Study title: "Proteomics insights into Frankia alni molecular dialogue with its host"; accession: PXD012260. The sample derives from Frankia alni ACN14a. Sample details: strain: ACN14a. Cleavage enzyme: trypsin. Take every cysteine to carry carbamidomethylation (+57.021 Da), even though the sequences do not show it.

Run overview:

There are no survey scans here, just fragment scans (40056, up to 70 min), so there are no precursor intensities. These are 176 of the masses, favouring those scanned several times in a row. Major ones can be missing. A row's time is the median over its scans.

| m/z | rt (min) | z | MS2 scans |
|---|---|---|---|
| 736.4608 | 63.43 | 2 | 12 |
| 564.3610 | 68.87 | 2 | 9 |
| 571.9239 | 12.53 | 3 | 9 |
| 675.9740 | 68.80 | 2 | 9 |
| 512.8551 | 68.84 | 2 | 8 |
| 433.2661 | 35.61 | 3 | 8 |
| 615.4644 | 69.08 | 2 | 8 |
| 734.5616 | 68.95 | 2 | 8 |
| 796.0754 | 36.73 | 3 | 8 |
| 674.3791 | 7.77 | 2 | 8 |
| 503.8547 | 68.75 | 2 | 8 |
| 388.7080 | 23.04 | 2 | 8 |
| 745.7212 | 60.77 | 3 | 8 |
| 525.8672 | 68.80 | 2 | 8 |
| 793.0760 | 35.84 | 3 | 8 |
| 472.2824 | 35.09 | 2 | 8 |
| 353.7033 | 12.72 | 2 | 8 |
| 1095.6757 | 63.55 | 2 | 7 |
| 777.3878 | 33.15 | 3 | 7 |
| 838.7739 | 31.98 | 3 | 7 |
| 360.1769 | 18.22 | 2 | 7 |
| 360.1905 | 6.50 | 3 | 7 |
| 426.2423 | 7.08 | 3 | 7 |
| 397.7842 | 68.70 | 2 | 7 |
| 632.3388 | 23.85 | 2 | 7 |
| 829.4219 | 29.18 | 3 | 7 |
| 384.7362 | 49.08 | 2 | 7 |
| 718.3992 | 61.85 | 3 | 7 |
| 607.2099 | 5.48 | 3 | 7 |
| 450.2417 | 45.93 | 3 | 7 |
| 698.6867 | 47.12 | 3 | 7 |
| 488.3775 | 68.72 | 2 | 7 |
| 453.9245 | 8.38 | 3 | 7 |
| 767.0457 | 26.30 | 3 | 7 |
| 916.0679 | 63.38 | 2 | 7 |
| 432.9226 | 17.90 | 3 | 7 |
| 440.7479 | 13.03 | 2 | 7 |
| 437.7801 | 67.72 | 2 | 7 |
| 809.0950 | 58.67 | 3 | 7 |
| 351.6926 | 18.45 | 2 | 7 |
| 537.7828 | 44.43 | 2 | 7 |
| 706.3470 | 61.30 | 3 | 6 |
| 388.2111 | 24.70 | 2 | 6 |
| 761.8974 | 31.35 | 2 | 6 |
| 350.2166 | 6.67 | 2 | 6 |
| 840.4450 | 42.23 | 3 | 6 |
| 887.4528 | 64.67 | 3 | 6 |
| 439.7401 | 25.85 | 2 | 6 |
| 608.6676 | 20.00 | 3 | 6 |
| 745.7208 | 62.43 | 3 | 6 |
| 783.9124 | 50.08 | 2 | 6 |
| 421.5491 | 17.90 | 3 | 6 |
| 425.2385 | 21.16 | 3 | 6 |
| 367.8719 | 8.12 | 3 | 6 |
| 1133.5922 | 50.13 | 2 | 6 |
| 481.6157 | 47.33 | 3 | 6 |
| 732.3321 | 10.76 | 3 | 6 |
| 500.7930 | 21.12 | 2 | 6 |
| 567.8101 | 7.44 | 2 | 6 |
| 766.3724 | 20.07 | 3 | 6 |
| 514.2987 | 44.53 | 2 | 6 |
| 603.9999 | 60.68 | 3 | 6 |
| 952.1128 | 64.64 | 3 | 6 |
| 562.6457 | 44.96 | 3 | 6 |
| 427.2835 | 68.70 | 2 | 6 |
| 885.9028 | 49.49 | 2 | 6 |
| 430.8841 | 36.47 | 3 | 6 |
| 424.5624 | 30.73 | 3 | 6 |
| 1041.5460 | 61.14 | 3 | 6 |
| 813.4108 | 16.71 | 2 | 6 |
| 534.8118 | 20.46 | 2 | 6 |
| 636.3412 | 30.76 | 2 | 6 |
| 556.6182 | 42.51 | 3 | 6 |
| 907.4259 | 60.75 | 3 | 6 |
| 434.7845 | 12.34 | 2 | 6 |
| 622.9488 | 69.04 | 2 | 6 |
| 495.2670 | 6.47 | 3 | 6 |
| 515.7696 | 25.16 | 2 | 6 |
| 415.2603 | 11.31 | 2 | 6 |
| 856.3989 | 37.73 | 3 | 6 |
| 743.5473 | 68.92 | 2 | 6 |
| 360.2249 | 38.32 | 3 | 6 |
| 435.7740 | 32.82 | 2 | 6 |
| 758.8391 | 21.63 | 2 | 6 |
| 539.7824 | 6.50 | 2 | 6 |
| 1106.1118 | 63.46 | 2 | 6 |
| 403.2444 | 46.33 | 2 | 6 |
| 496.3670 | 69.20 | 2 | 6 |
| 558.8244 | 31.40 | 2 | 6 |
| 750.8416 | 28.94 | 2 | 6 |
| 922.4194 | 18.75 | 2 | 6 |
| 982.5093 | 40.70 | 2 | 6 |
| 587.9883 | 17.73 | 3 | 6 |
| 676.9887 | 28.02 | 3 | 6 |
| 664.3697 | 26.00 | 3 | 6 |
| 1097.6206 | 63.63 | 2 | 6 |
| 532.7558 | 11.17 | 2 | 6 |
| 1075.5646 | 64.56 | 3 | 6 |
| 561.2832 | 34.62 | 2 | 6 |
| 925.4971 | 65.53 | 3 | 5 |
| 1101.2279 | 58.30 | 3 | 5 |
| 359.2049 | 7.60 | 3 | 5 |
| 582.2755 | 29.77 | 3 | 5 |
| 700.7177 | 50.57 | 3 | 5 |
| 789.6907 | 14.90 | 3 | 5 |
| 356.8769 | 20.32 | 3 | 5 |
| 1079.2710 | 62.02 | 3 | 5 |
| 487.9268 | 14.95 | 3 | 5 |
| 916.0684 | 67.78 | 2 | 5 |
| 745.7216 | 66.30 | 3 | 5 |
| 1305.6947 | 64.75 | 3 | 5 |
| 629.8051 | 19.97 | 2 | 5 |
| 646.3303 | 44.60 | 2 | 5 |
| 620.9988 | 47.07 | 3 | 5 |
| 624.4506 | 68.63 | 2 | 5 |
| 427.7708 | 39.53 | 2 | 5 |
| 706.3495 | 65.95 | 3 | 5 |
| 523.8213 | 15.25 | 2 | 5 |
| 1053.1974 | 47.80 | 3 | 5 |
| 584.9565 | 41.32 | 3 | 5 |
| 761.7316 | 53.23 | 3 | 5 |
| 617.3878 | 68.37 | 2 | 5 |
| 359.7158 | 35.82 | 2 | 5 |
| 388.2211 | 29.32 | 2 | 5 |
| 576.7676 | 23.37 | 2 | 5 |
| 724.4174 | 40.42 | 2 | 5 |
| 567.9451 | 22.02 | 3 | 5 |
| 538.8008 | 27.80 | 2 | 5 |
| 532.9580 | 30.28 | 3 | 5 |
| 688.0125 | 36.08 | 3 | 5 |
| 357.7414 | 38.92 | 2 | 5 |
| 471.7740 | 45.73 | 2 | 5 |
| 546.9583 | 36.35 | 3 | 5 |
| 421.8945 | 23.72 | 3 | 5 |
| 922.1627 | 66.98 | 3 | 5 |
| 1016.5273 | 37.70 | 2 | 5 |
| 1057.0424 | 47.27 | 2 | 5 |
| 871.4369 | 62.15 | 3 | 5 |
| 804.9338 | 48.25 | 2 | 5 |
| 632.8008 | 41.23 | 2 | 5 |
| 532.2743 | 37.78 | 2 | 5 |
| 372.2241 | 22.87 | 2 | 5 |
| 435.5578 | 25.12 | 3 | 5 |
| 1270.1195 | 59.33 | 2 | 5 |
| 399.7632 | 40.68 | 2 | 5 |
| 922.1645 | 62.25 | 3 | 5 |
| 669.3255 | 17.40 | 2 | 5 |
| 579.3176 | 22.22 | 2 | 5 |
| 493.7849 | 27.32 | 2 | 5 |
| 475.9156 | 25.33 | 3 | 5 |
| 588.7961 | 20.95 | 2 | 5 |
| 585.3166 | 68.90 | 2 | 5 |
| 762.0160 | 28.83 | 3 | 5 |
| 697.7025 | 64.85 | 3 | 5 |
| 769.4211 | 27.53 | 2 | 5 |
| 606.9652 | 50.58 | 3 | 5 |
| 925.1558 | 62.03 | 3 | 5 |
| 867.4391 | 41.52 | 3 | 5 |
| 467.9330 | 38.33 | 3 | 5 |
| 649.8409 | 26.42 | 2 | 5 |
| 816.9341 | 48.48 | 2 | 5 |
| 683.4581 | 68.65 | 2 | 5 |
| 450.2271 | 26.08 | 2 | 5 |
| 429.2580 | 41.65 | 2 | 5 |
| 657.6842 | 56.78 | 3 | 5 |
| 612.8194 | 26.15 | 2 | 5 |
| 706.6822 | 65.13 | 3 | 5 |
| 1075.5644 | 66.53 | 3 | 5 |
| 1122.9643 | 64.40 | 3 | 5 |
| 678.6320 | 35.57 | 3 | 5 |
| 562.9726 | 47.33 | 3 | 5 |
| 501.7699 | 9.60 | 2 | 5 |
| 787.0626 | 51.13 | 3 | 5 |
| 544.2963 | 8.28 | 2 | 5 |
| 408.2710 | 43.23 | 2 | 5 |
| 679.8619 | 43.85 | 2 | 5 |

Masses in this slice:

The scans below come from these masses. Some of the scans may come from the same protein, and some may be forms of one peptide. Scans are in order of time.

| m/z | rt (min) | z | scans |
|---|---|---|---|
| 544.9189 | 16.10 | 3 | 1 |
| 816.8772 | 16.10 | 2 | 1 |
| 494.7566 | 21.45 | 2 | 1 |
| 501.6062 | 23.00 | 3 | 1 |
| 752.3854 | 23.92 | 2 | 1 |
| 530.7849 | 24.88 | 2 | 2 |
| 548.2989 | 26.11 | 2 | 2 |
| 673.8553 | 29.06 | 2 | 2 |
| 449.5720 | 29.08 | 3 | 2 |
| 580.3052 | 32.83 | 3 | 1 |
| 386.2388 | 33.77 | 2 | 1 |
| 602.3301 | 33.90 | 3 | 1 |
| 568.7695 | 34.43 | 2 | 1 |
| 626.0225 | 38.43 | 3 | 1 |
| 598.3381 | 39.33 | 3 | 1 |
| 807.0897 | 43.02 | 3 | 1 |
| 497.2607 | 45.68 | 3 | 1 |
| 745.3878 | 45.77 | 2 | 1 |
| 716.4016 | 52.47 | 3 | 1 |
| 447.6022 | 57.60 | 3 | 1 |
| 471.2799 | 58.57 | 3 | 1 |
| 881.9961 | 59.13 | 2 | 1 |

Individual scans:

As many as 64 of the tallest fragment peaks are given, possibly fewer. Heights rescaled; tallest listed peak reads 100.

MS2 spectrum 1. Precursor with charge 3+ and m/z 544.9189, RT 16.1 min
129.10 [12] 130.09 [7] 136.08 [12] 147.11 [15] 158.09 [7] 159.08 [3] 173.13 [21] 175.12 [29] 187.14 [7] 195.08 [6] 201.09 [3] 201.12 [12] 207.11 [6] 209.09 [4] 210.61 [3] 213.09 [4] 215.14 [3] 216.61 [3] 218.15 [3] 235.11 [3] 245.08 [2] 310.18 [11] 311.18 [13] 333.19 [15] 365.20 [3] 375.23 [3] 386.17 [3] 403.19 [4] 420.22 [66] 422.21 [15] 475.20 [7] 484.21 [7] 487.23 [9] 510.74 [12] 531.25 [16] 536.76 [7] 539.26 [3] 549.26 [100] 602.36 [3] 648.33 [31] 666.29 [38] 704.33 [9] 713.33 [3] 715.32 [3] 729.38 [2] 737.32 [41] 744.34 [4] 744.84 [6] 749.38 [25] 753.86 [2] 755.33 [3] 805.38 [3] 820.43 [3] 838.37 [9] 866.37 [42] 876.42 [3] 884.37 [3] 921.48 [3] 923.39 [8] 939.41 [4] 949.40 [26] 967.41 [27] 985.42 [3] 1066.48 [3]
Candidate sequences:
* EPGREDAETVESGTR (almost certain, 99%)
Ion assignments: 158.09 -> y1-17, 159.08 -> int(GT), 173.13 -> int(TV-28), 175.12 -> y1, 201.09 -> int(AE), 201.12 -> int(TV), 209.09 -> b2-18, 210.61 -> y4^2+, 245.08 -> int(ED), 311.18 -> int(PGR), 333.19 -> y3, 403.19 -> y4-17, 420.22 -> y4, 422.21 -> b4-18, 484.21 -> b9-18^2+, 531.25 -> y5-18, 549.26 -> y5, 648.33 -> y6, 666.29 -> b6-18, 737.32 -> b7-18, 749.38 -> y7, 755.33 -> b7, 866.37 -> b8-18, 884.37 -> b8, 967.41 -> b9-18, 985.42 -> b9, 1066.48 -> b10-18
Apparently also in the isolation window: RNDTPETASRPFDK, charge 3, m/z 545.27; its peaks: 147.11 -> y1, 487.23 -> b4, 713.33 -> b6, 820.43 -> y7, 921.48 -> y8

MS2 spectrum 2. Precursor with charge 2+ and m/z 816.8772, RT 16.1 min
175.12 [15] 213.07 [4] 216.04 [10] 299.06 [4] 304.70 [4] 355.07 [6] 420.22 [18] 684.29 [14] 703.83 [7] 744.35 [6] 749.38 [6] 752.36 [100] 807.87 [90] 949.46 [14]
The same neutral mass as scan 1, at another charge and at about the same time. The peaks in common include scan 1's y1, y4 and y7.
Candidate sequences:
* EPGREDAETVESGTR (highly likely, 90%)
Ion assignments: 175.12 -> y1, 420.22 -> y4, 684.29 -> b6, 703.83 -> y13^2+, 749.38 -> y7, 752.36 -> y14^2+, 807.87 -> precursor-18^2+, 949.46 -> y9

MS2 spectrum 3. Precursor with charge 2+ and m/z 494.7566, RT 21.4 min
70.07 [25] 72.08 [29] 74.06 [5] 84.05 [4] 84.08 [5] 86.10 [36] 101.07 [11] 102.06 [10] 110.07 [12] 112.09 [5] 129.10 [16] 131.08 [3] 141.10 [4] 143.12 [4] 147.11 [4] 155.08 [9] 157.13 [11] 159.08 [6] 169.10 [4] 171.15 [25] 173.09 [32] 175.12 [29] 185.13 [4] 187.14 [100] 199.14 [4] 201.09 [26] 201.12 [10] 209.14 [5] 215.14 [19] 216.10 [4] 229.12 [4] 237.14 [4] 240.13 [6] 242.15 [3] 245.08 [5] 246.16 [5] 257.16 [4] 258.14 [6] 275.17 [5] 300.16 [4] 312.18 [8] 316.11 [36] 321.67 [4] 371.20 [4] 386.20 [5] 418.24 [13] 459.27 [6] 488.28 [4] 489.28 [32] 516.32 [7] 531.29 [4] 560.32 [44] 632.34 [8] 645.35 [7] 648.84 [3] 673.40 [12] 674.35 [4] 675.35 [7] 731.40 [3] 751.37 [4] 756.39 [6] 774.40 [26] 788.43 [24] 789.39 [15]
Candidate sequences:
* AEDLAAATAR (almost certain, 99%)
Ion assignments: 74.06 -> immonium T, 84.05 -> immonium E-18, 86.10 -> immonium L/I, 102.06 -> immonium E, 112.09 -> immonium R-17, 173.09 -> a2, 175.12 -> y1, 201.09 -> b2, 246.16 -> y2, 300.16 -> int(DLA), 316.11 -> b3, 371.20 -> int(DLAA), 386.20 -> y8-17^2+, 418.24 -> y4, 489.28 -> y5, 560.32 -> y6, 673.40 -> y7, 788.43 -> y8

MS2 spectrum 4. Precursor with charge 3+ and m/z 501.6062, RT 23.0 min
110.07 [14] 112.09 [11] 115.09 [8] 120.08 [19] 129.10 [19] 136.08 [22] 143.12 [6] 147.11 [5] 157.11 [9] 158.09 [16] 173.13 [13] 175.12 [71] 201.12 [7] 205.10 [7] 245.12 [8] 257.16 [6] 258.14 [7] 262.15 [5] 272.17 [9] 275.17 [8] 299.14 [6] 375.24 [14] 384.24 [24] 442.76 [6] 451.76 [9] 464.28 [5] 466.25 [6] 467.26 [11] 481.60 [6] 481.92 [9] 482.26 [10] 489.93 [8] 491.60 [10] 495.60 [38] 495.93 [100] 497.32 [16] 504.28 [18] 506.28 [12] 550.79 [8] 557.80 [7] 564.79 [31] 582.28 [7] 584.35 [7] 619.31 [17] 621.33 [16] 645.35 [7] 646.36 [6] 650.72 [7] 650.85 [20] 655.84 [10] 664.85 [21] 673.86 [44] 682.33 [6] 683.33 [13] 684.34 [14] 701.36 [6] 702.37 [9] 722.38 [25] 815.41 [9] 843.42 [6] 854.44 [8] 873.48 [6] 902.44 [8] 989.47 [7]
Candidate sequences:
* RGGLLSSGRDELSR (almost certain, 99%)
Ion assignments: 112.09 -> immonium R-17, 157.11 -> y1-18, 158.09 -> y1-17, 173.13 -> int(LS-28), 175.12 -> y1, 201.12 -> int(LS), 245.12 -> y2-17, 262.15 -> y2, 375.24 -> y3, 384.24 -> b4, 442.76 -> b9^2+, 495.60 -> precursor-18^3+, 495.93 -> precursor-17^3+, 497.32 -> b5, 504.28 -> y4, 564.79 -> b11^2+, 584.35 -> b6, 619.31 -> y5, 621.33 -> b12^2+, 645.35 -> y12^2+, 655.84 -> b13-18^2+, 664.85 -> b13^2+, 673.86 -> y13^2+, 902.44 -> y8-17, 989.47 -> y9-17

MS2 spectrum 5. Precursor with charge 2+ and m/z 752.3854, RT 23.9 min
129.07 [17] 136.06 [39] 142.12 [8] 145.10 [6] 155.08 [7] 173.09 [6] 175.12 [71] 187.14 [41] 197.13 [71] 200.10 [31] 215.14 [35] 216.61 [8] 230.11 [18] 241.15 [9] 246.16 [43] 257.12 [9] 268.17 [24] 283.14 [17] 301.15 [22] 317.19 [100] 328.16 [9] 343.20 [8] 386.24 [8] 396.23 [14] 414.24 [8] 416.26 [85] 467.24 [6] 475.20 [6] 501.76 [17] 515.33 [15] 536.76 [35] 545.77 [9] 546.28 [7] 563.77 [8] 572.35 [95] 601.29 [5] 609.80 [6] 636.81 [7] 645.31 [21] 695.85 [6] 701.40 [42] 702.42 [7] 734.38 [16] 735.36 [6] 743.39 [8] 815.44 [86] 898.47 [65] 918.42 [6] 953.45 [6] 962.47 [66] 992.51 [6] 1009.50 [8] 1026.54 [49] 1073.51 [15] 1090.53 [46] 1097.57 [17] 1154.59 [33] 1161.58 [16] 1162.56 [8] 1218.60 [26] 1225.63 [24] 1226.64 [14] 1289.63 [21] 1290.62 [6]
Candidate sequences:
* LTAGAQM[+15.9949]NEGVVAAR (almost certain, 99%)
Ion assignments: 129.07 -> int(AG), 145.10 -> int(TA-28), 155.08 -> int(TA-18), 173.09 -> int(TA), 175.12 -> y1, 187.14 -> a2, 197.13 -> b2-18, 200.10 -> int(AQ), 215.14 -> b2, 230.11 -> int(TAG), 246.16 -> y2, 257.12 -> int(GAQ), 268.17 -> b3-18, 301.15 -> int(TAGA), 317.19 -> y3, 328.16 -> int(AGAQ), 343.20 -> b4, 386.24 -> a5, 396.23 -> b5-18, 414.24 -> b5, 416.26 -> y4, 515.33 -> y5, 536.76 -> y10-18^2+, 545.77 -> y10^2+, 572.35 -> y6, 601.29 -> y12-17^2+, 609.80 -> y12^2+, 636.81 -> y13-17^2+, 645.31 -> y13^2+, 695.85 -> y14^2+, 701.40 -> y7, 815.44 -> y8, 898.47 -> y9-64, 962.47 -> y9, 1026.54 -> y10-64, 1073.51 -> y10-17, 1090.53 -> y10, 1097.57 -> y11-64, 1154.59 -> y12-64, 1161.58 -> y11, 1218.60 -> y12, 1225.63 -> y13-64, 1289.63 -> y13

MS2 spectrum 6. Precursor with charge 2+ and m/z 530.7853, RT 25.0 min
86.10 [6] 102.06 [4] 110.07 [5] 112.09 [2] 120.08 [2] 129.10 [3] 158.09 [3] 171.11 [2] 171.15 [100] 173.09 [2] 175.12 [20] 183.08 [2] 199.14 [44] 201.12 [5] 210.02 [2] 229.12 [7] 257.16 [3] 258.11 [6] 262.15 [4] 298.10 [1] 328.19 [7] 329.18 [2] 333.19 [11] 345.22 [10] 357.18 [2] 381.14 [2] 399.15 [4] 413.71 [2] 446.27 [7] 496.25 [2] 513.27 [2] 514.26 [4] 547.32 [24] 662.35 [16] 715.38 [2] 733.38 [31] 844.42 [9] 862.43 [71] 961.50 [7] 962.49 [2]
Candidate sequences:
* VVEADTLASR (almost certain, 99%)
Ion assignments: 86.10 -> immonium L/I, 102.06 -> immonium E, 112.09 -> immonium R-17, 158.09 -> y1-17, 171.15 -> a2, 175.12 -> y1, 199.14 -> b2, 201.12 -> int(VE-28), 229.12 -> int(VE), 262.15 -> y2, 328.19 -> b3, 333.19 -> y3, 446.27 -> y4, 547.32 -> y5, 662.35 -> y6, 715.38 -> y7-18, 733.38 -> y7, 844.42 -> y8-18, 862.43 -> y8, 961.50 -> y9

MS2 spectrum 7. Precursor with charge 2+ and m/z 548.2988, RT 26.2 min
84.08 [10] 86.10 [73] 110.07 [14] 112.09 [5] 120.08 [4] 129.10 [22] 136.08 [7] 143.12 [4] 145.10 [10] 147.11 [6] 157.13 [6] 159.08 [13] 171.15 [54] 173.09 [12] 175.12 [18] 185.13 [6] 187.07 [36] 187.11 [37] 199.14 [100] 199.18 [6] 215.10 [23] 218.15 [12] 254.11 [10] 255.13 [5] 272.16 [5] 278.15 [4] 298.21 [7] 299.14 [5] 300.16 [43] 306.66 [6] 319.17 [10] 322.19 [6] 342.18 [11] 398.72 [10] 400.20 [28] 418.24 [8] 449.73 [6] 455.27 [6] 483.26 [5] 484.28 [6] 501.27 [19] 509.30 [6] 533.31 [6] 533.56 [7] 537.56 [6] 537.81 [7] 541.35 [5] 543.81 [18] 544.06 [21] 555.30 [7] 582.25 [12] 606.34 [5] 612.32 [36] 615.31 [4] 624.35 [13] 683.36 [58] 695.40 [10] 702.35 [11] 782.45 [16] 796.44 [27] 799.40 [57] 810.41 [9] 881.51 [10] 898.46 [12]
Candidate sequences:
* DALLAGHVGSR (almost certain, 99%)
Ion assignments: 86.10 -> immonium L/I, 110.07 -> immonium H, 112.09 -> immonium R-17, 159.08 -> a2, 175.12 -> y1, 187.07 -> b2, 272.16 -> a3, 278.15 -> y5^2+, 298.21 -> int(ALL), 300.16 -> b3, 306.66 -> y6^2+, 319.17 -> y3, 342.18 -> y7^2+, 398.72 -> y8^2+, 418.24 -> y4, 455.27 -> y9^2+, 484.28 -> b5, 555.30 -> y5, 612.32 -> y6, 683.36 -> y7, 796.44 -> y8

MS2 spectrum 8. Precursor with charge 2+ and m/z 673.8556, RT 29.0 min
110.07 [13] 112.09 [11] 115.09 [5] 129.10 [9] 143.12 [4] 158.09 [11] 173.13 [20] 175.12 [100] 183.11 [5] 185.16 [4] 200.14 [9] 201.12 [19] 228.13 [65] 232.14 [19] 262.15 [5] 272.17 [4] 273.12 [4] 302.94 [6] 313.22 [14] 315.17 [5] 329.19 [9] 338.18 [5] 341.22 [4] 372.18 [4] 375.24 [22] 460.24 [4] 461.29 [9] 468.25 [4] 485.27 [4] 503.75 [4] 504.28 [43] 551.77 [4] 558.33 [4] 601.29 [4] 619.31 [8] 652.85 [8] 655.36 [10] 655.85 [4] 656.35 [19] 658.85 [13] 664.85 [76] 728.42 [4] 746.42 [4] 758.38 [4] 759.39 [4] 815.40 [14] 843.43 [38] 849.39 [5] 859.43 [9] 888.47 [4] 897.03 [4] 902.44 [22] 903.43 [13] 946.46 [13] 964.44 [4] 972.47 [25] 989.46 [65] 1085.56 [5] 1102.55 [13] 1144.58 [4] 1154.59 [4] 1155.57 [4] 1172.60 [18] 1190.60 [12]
Against scan 4, the neutral mass is about 156.10 Da lighter. Shared peaks include scan 4's y1, y2, y3, y4 and y5. Shifted by that mass: that scan's b4 to 228.13 (b3 here), b5 to 341.22 (b4 here).
Candidate sequences:
* GGLLSSGRDELSR (almost certain, 99%)
Ion assignments: 112.09 -> immonium R-17, 158.09 -> y1-17, 173.13 -> int(LS-28), 175.12 -> y1, 183.11 -> int(LS-18), 200.14 -> a3, 201.12 -> int(LS), 228.13 -> b3, 262.15 -> y2, 313.22 -> a4, 341.22 -> b4, 375.24 -> y3, 460.24 -> y8^2+, 503.75 -> y9^2+, 504.28 -> y4, 551.77 -> y10-17^2+, 601.29 -> y5-18, 619.31 -> y5, 664.85 -> precursor-18^2+, 728.42 -> b8, 758.38 -> y6-17, 815.40 -> y7-17, 843.43 -> b9, 902.44 -> y8-17, 972.47 -> b10, 989.46 -> y9-17, 1085.56 -> b11, 1102.55 -> y10-17, 1154.59 -> b12-18, 1155.57 -> b12-17, 1172.60 -> b12

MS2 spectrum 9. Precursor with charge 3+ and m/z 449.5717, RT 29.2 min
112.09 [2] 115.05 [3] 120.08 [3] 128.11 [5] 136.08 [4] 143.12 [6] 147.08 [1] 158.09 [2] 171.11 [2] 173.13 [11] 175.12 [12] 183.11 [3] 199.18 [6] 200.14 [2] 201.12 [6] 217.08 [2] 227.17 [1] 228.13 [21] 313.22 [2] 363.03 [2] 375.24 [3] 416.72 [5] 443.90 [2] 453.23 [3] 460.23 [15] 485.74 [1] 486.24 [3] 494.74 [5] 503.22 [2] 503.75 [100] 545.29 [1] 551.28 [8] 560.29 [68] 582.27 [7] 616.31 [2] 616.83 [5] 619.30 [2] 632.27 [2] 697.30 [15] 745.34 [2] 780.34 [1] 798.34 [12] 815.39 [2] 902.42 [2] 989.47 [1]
Same neutral mass as scan 8, in a different charge state and at about the same time. Recurring here: scan 8's b3, y1, y3, y5, y8^2+ and y9^2+.
Candidate sequences:
* GGLLSSGRDELSR (almost certain, 99%)
Ion assignments: 112.09 -> immonium R-17, 115.05 -> b2, 143.12 -> int(GL-28), 158.09 -> y1-17, 171.11 -> int(GL), 173.13 -> int(LS-28), 175.12 -> y1, 183.11 -> int(LS-18), 199.18 -> int(LL-28), 200.14 -> a3, 201.12 -> int(LS), 227.17 -> int(LL), 228.13 -> b3, 375.24 -> y3, 416.72 -> y7^2+, 443.90 -> precursor-17^3+, 460.23 -> y8^2+, 494.74 -> y9-18^2+, 503.75 -> y9^2+, 551.28 -> y10-18^2+, 560.29 -> y10^2+, 616.83 -> y11^2+, 619.30 -> y5, 815.39 -> y7-17, 902.42 -> y8-17, 989.47 -> y9-17

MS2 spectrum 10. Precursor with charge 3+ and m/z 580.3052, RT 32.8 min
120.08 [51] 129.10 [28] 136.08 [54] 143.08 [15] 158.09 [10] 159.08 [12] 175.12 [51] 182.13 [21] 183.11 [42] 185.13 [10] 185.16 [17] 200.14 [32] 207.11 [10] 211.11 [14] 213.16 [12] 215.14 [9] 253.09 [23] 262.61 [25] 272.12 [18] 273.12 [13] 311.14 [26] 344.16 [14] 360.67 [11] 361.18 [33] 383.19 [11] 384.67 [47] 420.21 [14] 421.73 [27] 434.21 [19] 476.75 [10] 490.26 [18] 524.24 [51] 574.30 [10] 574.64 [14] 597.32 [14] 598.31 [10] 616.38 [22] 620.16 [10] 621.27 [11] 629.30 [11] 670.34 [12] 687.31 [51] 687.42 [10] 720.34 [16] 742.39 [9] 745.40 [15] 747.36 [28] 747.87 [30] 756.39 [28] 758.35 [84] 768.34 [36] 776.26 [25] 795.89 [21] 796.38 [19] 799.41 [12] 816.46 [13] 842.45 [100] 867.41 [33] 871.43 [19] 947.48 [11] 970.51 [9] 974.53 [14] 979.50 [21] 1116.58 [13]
Candidate sequences:
* QVGGGFTIHPGQQISGR (highly likely, 90%)
Ion assignments: 120.08 -> immonium F, 158.09 -> y1-17, 175.12 -> y1, 200.14 -> a2, 211.11 -> b2-17, 421.73 -> y8^2+, 490.26 -> y9^2+, 574.30 -> precursor-18^3+, 574.64 -> precursor-17^3+, 597.32 -> y11^2+, 629.30 -> b7-18, 742.39 -> b8-18, 745.40 -> y7, 747.87 -> y15-17^2+, 756.39 -> y15^2+, 842.45 -> y8, 979.50 -> y9

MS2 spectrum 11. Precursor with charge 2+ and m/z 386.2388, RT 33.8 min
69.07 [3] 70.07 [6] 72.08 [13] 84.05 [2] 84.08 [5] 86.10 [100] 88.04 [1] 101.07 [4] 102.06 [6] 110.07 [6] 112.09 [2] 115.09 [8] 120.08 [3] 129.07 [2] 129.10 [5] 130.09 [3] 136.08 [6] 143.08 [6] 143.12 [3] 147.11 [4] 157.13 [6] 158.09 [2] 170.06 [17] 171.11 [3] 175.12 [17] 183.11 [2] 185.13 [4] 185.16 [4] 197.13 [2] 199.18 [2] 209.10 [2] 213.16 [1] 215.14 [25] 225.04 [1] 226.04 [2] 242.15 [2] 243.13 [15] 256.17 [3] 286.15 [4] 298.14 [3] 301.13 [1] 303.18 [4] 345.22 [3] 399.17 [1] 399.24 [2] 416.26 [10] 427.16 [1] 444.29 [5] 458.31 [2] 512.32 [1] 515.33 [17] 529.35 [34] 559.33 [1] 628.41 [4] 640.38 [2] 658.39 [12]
Candidate sequences:
* IELGLAR (more likely than not, 65%)
* IEAAVLR (less likely, 10%)
The fragments do not clearly separate these candidates.
Ion assignments, assuming the first: 84.05 -> immonium E-18, 86.10 -> immonium L/I, 102.06 -> immonium E, 112.09 -> immonium R-17, 143.12 -> int(LG-28), 157.13 -> int(LA-28), 158.09 -> y1-17, 171.11 -> int(LG), 175.12 -> y1, 185.13 -> int(LA), 215.14 -> a2, 242.15 -> int(GLA), 243.13 -> b2, 399.24 -> y4-17, 416.26 -> y4, 512.32 -> y5-17, 529.35 -> y5, 640.38 -> y6-18, 658.39 -> y6
Apparently also in the isolation window: AALAVGLR, charge 2, m/z 385.75; its peaks: 143.08 -> b2, 256.17 -> b3, 345.22 -> y3, 444.29 -> y4, 515.33 -> y5, 628.41 -> y6

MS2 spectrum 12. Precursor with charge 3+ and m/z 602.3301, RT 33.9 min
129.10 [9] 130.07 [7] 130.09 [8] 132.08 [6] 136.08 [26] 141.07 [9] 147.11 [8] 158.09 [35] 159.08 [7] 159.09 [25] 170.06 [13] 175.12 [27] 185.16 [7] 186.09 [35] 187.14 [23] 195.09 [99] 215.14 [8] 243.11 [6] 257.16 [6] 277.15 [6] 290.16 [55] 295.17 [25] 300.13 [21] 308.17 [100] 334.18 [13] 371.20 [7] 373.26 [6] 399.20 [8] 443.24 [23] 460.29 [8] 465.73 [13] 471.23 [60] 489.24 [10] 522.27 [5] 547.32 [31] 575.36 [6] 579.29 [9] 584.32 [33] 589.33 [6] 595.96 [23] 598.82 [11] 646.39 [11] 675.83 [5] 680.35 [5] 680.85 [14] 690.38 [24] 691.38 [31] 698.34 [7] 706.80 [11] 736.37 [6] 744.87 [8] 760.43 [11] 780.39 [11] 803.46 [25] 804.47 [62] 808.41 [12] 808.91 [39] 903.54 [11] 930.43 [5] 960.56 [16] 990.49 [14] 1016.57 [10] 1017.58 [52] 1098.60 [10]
Candidate sequences:
* TGPAHHLTDLNVSTALR selected as M+2 (highly likely, 85%)
Ion assignments: 141.07 -> b2-18, 158.09 -> y1-17, 159.08 -> b2, 175.12 -> y1, 460.29 -> y4, 465.73 -> b9^2+, 522.27 -> b10^2+, 547.32 -> y5, 579.29 -> b11^2+, 646.39 -> y6, 760.43 -> y7, 930.43 -> b9

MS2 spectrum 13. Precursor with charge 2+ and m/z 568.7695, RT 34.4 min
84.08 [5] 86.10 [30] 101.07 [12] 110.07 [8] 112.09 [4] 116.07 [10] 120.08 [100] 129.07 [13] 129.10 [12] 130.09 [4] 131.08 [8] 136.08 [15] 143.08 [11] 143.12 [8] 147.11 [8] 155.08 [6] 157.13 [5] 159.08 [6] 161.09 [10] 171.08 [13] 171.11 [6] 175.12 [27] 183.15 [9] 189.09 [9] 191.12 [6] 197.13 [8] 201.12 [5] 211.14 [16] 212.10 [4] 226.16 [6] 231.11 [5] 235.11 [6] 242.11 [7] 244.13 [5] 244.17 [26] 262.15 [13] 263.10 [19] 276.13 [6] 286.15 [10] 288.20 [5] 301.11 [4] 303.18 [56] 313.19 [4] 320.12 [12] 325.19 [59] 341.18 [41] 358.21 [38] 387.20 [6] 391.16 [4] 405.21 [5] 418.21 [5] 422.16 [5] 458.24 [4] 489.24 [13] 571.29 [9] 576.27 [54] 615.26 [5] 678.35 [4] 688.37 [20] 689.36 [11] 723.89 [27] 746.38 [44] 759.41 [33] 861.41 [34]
Candidate sequences:
* GAFDGLSADQR (almost certain, 99%)
Ion assignments: 86.10 -> immonium L/I, 101.07 -> a2, 112.09 -> immonium R-17, 120.08 -> immonium F, 129.07 -> b2, 131.08 -> int(SA-28), 143.12 -> int(GL-28), 159.08 -> int(SA), 171.11 -> int(GL), 175.12 -> y1, 201.12 -> int(LS), 235.11 -> int(FD-28), 263.10 -> int(FD), 276.13 -> b3, 303.18 -> y2, 320.12 -> int(FDG), 391.16 -> b4, 418.21 -> y3, 489.24 -> y4, 576.27 -> y5, 689.36 -> y6, 746.38 -> y7, 861.41 -> y8

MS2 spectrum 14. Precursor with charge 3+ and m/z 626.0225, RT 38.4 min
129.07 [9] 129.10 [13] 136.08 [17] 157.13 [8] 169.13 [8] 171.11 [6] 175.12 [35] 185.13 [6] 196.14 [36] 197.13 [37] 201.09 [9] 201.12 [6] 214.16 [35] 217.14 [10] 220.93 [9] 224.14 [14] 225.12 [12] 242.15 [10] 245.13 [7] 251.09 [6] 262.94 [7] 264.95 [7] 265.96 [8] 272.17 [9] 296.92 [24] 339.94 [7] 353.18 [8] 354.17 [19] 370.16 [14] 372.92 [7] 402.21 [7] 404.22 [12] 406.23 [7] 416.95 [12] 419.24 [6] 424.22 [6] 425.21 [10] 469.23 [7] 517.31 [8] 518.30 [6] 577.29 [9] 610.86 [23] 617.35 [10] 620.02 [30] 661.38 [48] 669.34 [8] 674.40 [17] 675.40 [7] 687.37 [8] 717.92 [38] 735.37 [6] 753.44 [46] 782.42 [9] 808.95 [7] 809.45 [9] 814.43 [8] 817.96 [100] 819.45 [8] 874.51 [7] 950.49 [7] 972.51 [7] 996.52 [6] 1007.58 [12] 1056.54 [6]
Candidate sequences:
* QIEALTGRPVHGVVPFR (almost certain, 99%)
Ion assignments: 157.13 -> int(AL-28), 169.13 -> int(PV-28), 175.12 -> y1, 185.13 -> int(AL), 197.13 -> int(PV), 201.09 -> int(EA), 214.16 -> a2, 224.14 -> b2-18, 225.12 -> b2-17, 242.15 -> b2, 245.13 -> int(PF), 353.18 -> b3-18, 354.17 -> b3-17, 402.21 -> y3-17, 406.23 -> y7^2+, 419.24 -> y3, 424.22 -> b4-18, 425.21 -> b4-17, 518.30 -> y4, 610.86 -> y11^2+, 620.02 -> precursor-18^3+, 661.38 -> y12^2+, 674.40 -> y6, 717.92 -> y13^2+, 753.44 -> y14^2+, 808.95 -> y15-18^2+, 809.45 -> y15-17^2+, 817.96 -> y15^2+, 874.51 -> y16^2+, 1007.58 -> y9

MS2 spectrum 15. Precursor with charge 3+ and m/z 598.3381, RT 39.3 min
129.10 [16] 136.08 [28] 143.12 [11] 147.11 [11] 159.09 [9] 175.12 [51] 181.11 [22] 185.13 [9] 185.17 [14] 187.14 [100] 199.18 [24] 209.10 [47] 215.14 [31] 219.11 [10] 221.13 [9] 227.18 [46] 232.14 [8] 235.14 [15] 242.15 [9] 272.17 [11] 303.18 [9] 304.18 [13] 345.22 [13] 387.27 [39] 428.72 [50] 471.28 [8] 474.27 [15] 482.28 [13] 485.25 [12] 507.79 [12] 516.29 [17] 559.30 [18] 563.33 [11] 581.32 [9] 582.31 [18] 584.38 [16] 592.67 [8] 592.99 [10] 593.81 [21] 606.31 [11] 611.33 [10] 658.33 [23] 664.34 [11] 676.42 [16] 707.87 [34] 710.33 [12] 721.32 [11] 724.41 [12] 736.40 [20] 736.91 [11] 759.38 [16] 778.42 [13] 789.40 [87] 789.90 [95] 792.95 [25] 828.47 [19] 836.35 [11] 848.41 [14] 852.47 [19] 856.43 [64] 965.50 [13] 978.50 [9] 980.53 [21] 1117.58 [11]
Candidate sequences:
* HALAGLLHQQLEHLGR (almost certain, 99%)
Ion assignments: 175.12 -> y1, 181.11 -> a2, 209.10 -> b2, 232.14 -> y2, 242.15 -> int(LAG), 304.18 -> b3-18, 345.22 -> y3, 482.28 -> y4, 559.30 -> y9^2+, 563.33 -> b6, 592.67 -> precursor-17^3+, 611.33 -> y5, 676.42 -> b7, 724.41 -> y6, 792.95 -> y14^2+, 828.47 -> y15^2+, 852.47 -> y7, 980.53 -> y8, 1117.58 -> y9

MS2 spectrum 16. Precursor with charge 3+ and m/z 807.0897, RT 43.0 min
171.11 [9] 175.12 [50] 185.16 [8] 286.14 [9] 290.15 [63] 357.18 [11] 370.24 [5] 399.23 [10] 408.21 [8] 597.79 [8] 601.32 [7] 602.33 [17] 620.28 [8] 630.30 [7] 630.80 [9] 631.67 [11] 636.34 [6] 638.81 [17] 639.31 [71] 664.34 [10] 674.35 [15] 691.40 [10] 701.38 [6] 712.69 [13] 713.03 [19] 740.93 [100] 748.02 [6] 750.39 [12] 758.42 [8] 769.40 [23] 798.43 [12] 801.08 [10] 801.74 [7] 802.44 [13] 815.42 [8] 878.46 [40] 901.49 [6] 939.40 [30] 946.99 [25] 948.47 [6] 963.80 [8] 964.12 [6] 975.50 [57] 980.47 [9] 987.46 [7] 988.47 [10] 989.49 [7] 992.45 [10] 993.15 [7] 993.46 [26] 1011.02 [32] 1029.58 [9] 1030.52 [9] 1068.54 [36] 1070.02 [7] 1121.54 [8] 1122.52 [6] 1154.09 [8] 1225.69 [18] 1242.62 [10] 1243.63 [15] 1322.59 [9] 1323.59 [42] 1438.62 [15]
Candidate sequences:
* LGLDAGHCDVRPVGAVTVGLAGER (almost certain, 99%)
Ion assignments: 171.11 -> b2, 175.12 -> y1, 286.14 -> int(GLD), 357.18 -> int(GLDA), 399.23 -> b4, 597.79 -> b11^2+, 602.33 -> y6, 664.34 -> b7, 691.40 -> y14^2+, 701.38 -> y7, 712.69 -> y21^3+, 713.03 -> y21^3+ isotope, 740.93 -> y15^2+, 750.39 -> y22^3+, 769.40 -> y23^3+, 801.08 -> precursor-18^3+, 802.44 -> y8, 878.46 -> y17^2+, 939.40 -> b9, 946.99 -> y18^2+, 975.50 -> y19^2+, 1011.02 -> y20^2+, 1029.58 -> y11, 1068.54 -> y21^2+, 1225.69 -> y13

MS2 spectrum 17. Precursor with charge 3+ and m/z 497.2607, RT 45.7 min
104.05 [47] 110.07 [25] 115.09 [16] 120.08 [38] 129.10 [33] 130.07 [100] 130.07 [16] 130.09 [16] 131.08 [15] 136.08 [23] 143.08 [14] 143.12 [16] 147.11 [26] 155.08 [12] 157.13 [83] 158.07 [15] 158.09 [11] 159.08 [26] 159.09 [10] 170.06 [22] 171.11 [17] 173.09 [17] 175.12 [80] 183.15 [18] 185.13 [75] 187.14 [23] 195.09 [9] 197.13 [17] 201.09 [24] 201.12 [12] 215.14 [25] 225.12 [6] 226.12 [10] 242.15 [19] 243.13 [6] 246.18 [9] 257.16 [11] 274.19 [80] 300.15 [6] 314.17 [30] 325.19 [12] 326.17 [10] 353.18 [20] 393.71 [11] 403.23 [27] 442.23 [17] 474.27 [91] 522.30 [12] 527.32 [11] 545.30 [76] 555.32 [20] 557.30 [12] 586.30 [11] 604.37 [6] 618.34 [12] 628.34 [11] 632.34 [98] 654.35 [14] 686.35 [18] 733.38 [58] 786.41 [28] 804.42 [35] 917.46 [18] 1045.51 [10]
Candidate sequences:
* LAELGAMATSAAEVR (almost certain, 99%)
Ion assignments: 104.05 -> immonium M, 115.09 -> int(AA-28), 131.08 -> int(SA-28), 143.08 -> int(AA), 143.12 -> int(LG-28), 155.08 -> int(AT-18), 157.13 -> a2, 158.09 -> y1-17, 159.08 -> int(SA), 171.11 -> int(LG), 173.09 -> int(AT), 175.12 -> y1, 185.13 -> b2, 201.09 -> int(AE), 215.14 -> int(EL-28), 225.12 -> int(EL-18), 242.15 -> int(LGA), 243.13 -> int(EL), 257.16 -> y2-17, 274.19 -> y2, 300.15 -> int(ELG), 314.17 -> b3, 393.71 -> y8-18^2+, 403.23 -> y3, 474.27 -> y4, 545.30 -> y5, 632.34 -> y6, 686.35 -> b7, 733.38 -> y7, 786.41 -> y8-18, 804.42 -> y8, 917.46 -> y9-18, 1045.51 -> y11-18

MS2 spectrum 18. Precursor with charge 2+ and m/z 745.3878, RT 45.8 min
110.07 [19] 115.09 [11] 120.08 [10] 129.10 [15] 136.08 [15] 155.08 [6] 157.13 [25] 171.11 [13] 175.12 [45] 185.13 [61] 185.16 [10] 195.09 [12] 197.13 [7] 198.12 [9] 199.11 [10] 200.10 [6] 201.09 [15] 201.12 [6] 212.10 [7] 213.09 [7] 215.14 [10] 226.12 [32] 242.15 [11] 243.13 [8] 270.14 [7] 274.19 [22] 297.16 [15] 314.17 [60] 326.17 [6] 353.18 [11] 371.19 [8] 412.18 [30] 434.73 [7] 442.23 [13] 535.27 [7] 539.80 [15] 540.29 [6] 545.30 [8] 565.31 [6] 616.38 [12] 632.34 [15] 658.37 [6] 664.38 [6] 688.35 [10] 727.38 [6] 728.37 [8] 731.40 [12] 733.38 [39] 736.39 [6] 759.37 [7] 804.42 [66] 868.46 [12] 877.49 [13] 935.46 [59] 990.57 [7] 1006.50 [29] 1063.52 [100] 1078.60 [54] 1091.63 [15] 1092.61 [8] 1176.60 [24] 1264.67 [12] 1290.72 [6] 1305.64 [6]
Same neutral mass as scan 17, in a different charge state and at about the same time. The peaks in common include that scan's b2, b3, y1, y2, y5, y6, y7 and y8.
Candidate sequences:
* LAELGAMATSAAEVR (almost certain, 99%)
Ion assignments: 157.13 -> a2, 171.11 -> int(LG), 175.12 -> y1, 185.13 -> b2, 201.09 -> int(AE), 215.14 -> int(EL-28), 242.15 -> int(LGA), 243.13 -> int(EL), 274.19 -> y2, 314.17 -> b3, 371.19 -> int(AELG), 545.30 -> y5, 632.34 -> y6, 733.38 -> y7, 804.42 -> y8, 935.46 -> y9, 1006.50 -> y10, 1063.52 -> y11, 1176.60 -> y12, 1305.64 -> y13

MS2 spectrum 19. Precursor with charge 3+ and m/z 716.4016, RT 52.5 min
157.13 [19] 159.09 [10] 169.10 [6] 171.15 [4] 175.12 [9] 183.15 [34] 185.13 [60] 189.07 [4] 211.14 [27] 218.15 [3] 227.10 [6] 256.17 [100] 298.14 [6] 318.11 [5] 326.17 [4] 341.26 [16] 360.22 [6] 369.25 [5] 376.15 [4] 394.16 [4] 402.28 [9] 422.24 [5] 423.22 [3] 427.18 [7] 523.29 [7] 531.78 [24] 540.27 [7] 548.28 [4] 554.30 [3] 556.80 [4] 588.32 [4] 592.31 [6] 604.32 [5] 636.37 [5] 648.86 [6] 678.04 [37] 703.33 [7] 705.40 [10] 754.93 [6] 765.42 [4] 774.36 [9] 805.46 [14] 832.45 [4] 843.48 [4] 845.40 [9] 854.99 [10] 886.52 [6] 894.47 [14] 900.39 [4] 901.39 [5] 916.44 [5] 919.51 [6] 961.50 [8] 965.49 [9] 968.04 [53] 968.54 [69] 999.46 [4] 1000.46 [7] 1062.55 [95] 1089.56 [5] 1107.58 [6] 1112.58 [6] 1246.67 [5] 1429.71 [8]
Candidate sequences: unknown

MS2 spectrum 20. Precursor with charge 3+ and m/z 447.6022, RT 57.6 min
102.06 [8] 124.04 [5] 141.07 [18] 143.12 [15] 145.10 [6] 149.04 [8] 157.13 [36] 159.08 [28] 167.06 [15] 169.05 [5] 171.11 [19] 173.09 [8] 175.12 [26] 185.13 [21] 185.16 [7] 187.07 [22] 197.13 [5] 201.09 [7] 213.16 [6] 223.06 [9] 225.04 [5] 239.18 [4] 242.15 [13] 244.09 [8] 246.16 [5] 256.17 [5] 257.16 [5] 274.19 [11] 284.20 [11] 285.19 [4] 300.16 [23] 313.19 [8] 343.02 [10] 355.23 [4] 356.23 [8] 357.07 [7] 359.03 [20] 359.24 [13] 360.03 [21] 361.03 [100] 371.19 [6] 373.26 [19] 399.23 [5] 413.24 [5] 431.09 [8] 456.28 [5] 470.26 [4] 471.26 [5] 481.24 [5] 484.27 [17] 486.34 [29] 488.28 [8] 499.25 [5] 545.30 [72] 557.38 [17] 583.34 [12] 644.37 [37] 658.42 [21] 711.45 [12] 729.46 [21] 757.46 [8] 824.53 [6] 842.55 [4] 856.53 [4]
Candidate sequences:
* GEGLAAIATALVVR (almost certain, 99%)
Ion assignments: 102.06 -> immonium E, 159.08 -> a2, 175.12 -> y1, 187.07 -> b2, 242.15 -> int(GLA), 244.09 -> b3, 256.17 -> int(LAA), 257.16 -> y2-17, 274.19 -> y2, 284.20 -> int(ALV), 300.16 -> int(EGL), 313.19 -> int(GLAA), 356.23 -> y3-17, 373.26 -> y3, 471.26 -> a6, 481.24 -> b6-18, 486.34 -> y4, 499.25 -> b6, 557.38 -> y5, 658.42 -> y6, 711.45 -> y7-18, 729.46 -> y7, 824.53 -> y8-18, 842.55 -> y8

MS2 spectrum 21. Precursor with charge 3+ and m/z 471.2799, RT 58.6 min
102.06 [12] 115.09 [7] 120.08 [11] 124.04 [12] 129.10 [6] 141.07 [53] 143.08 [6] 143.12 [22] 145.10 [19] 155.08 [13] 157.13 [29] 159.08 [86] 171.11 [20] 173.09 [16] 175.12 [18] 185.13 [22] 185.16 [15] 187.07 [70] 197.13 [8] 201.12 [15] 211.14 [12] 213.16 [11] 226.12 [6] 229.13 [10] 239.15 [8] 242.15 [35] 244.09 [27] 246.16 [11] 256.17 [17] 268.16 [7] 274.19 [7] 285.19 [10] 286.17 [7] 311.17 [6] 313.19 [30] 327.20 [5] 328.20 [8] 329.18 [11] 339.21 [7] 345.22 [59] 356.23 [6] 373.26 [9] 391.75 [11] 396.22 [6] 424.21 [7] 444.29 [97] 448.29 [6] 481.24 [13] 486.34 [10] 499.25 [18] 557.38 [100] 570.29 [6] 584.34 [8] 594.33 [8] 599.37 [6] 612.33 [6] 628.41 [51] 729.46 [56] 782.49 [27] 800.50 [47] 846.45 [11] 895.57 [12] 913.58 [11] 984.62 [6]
Compared with scan 20, the neutral mass is about 71.03 Da heavier. Shared peaks include that scan's b2, b3 and b6. Moved by the same mass: scan 20's y1 to 246.16 (y2 here), y2 to 345.22 (y3 here), y3 to 444.29 (y4 here), y4 to 557.38 (y5 here), y5 to 628.41 (y6 here).
Candidate sequences:
* GEGLAAIATALVVRA (almost certain, 99%)
Ion assignments: 102.06 -> immonium E, 115.09 -> int(AA-28), 143.08 -> int(AA), 143.12 -> int(GL-28), 145.10 -> int(AT-28), 155.08 -> int(AT-18), 157.13 -> int(LA-28), 159.08 -> a2, 171.11 -> int(GL), 173.09 -> int(AT), 185.13 -> int(LA), 185.16 -> int(LV-28), 187.07 -> b2, 213.16 -> int(LV), 229.13 -> y2-17, 242.15 -> int(GLA), 244.09 -> b3, 246.16 -> y2, 256.17 -> int(LAA), 268.16 -> int(IAT-18), 286.17 -> int(IAT), 313.19 -> int(GLAA), 327.20 -> int(AAIA), 328.20 -> y3-17, 345.22 -> y3, 356.23 -> y7-18^2+, 391.75 -> y8-18^2+, 444.29 -> y4, 448.29 -> y9-18^2+, 481.24 -> b6-18, 499.25 -> b6, 557.38 -> y5, 584.34 -> a7, 594.33 -> b7-18, 612.33 -> b7, 628.41 -> y6, 729.46 -> y7, 782.49 -> y8-18, 800.50 -> y8, 895.57 -> y9-18, 913.58 -> y9, 984.62 -> y10

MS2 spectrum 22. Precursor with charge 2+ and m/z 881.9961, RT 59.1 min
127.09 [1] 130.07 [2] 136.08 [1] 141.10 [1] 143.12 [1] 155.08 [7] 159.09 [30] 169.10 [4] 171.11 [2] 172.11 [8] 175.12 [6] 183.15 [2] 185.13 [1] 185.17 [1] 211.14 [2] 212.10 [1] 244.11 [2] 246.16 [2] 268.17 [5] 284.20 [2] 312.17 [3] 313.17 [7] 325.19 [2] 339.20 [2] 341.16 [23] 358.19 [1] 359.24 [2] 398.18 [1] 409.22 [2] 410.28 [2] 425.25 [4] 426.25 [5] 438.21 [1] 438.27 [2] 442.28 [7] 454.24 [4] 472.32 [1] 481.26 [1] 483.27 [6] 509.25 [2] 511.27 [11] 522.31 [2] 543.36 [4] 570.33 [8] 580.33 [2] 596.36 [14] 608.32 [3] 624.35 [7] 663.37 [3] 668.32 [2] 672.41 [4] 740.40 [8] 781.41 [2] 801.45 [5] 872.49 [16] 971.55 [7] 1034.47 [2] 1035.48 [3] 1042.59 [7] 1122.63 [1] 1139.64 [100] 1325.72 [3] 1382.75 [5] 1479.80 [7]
Candidate sequences:
* LGLPGWPAVAEEAIIAR (almost certain, 99%)
Ion assignments: 127.09 -> int(PG-28), 141.10 -> int(PA-28), 143.12 -> a2, 155.08 -> int(PG), 159.09 -> immonium W, 169.10 -> int(PA), 171.11 -> b2, 175.12 -> y1, 183.15 -> int(LP-28), 185.13 -> int(AI), 211.14 -> int(LP), 244.11 -> int(GW), 246.16 -> y2, 268.17 -> int(GLP), 284.20 -> b3, 325.19 -> int(GLPG), 339.20 -> int(PAVA), 341.16 -> int(PGW), 359.24 -> y3, 410.28 -> a5, 438.21 -> int(PGWP), 438.27 -> b5, 454.24 -> int(LPGW), 472.32 -> y4, 509.25 -> int(PGWPA), 543.36 -> y5, 570.33 -> y11^2+, 596.36 -> a6, 608.32 -> int(PGWPAV), 624.35 -> b6, 663.37 -> y12^2+, 672.41 -> y6, 740.40 -> y14^2+, 801.45 -> y7, 872.49 -> y8, 971.55 -> y9, 1042.59 -> y10, 1122.63 -> y11-17, 1139.64 -> y11, 1325.72 -> y12, 1382.75 -> y13, 1479.80 -> y14

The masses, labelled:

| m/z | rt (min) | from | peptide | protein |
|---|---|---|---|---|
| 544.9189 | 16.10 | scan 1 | EPGREDAETVESGTR | pyrC |
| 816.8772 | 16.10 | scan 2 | EPGREDAETVESGTR | pyrC |
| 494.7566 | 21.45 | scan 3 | AEDLAAATAR | Uncharacterized protein (Q0RND0) |
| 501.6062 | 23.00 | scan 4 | RGGLLSSGRDELSR | Sporulation-control gene (Spo0M) (Q0RHA6) |
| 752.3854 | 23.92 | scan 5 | LTAGAQM[+15.9949]NEGVVAAR | pyrC |
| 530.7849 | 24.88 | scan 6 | VVEADTLASR | pyrC |
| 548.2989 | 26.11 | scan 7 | DALLAGHVGSR | pyrC |
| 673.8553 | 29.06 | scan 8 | GGLLSSGRDELSR | Sporulation-control gene (Spo0M) (Q0RHA6) |
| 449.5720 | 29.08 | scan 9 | GGLLSSGRDELSR | Sporulation-control gene (Spo0M) (Q0RHA6) |
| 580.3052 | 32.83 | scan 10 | QVGGGFTIHPGQQISGR | Sporulation-control gene (Spo0M) (Q0RHA6) |
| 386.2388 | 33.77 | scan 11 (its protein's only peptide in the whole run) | IELGLAR (uncertain) | Transcriptional regulator (Q0RDG4), if the peptide is right (rests on one peptide) |
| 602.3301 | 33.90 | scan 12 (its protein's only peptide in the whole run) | TGPAHHLTDLNVSTALR selected as M+2 | Uricase (Q0RH83) (rests on one peptide) |
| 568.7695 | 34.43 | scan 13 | GAFDGLSADQR | Uncharacterized protein (Q0RND0) |
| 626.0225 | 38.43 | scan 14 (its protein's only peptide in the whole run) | QIEALTGRPVHGVVPFR | bioD (rests on one peptide) |
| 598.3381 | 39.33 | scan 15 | HALAGLLHQQLEHLGR | Sporulation-control gene (Spo0M) (Q0RHA6) |
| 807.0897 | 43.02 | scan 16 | LGLDAGHCDVRPVGAVTVGLAGER | pyrC |
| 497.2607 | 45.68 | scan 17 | LAELGAMATSAAEVR | pyrC |
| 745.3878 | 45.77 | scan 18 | LAELGAMATSAAEVR | pyrC |
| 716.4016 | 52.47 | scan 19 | unknown | - |
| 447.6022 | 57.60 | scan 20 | GEGLAAIATALVVR | ispF |
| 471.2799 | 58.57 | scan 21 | GEGLAAIATALVVRA | ispF |
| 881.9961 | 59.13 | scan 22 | LGLPGWPAVAEEAIIAR | pyrC |

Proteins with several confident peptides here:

- Scans 1, 2, 5, 6, 7, 16, 17, 18 and 22: 7 peptides of Dihydroorotase (pyrC, Q0RF78). These scans cover residues 65-79, 111-149, 187-229 and 395-404 of its 436 residues.
- Scans 3 and 13: 2 peptides of Uncharacterized protein (FRAAL2310, Q0RND0). These scans cover residues 12-22 and 66-75 of its 118 residues.
- Scans 4, 8, 9, 10 and 15: 4 peptides of Sporulation-control gene (Spo0M) (FRAAL4483, Q0RHA6). These scans cover residues 71-87, 209-222 and 233-248 of its 253 residues.
- Scans 20 and 21: 2 peptides of 2-C-methyl-D-erythritol 2,4-cyclodiphosphate synthase (ispF, Q0RBN8). These scans cover residues 146-160 of its 160 residues.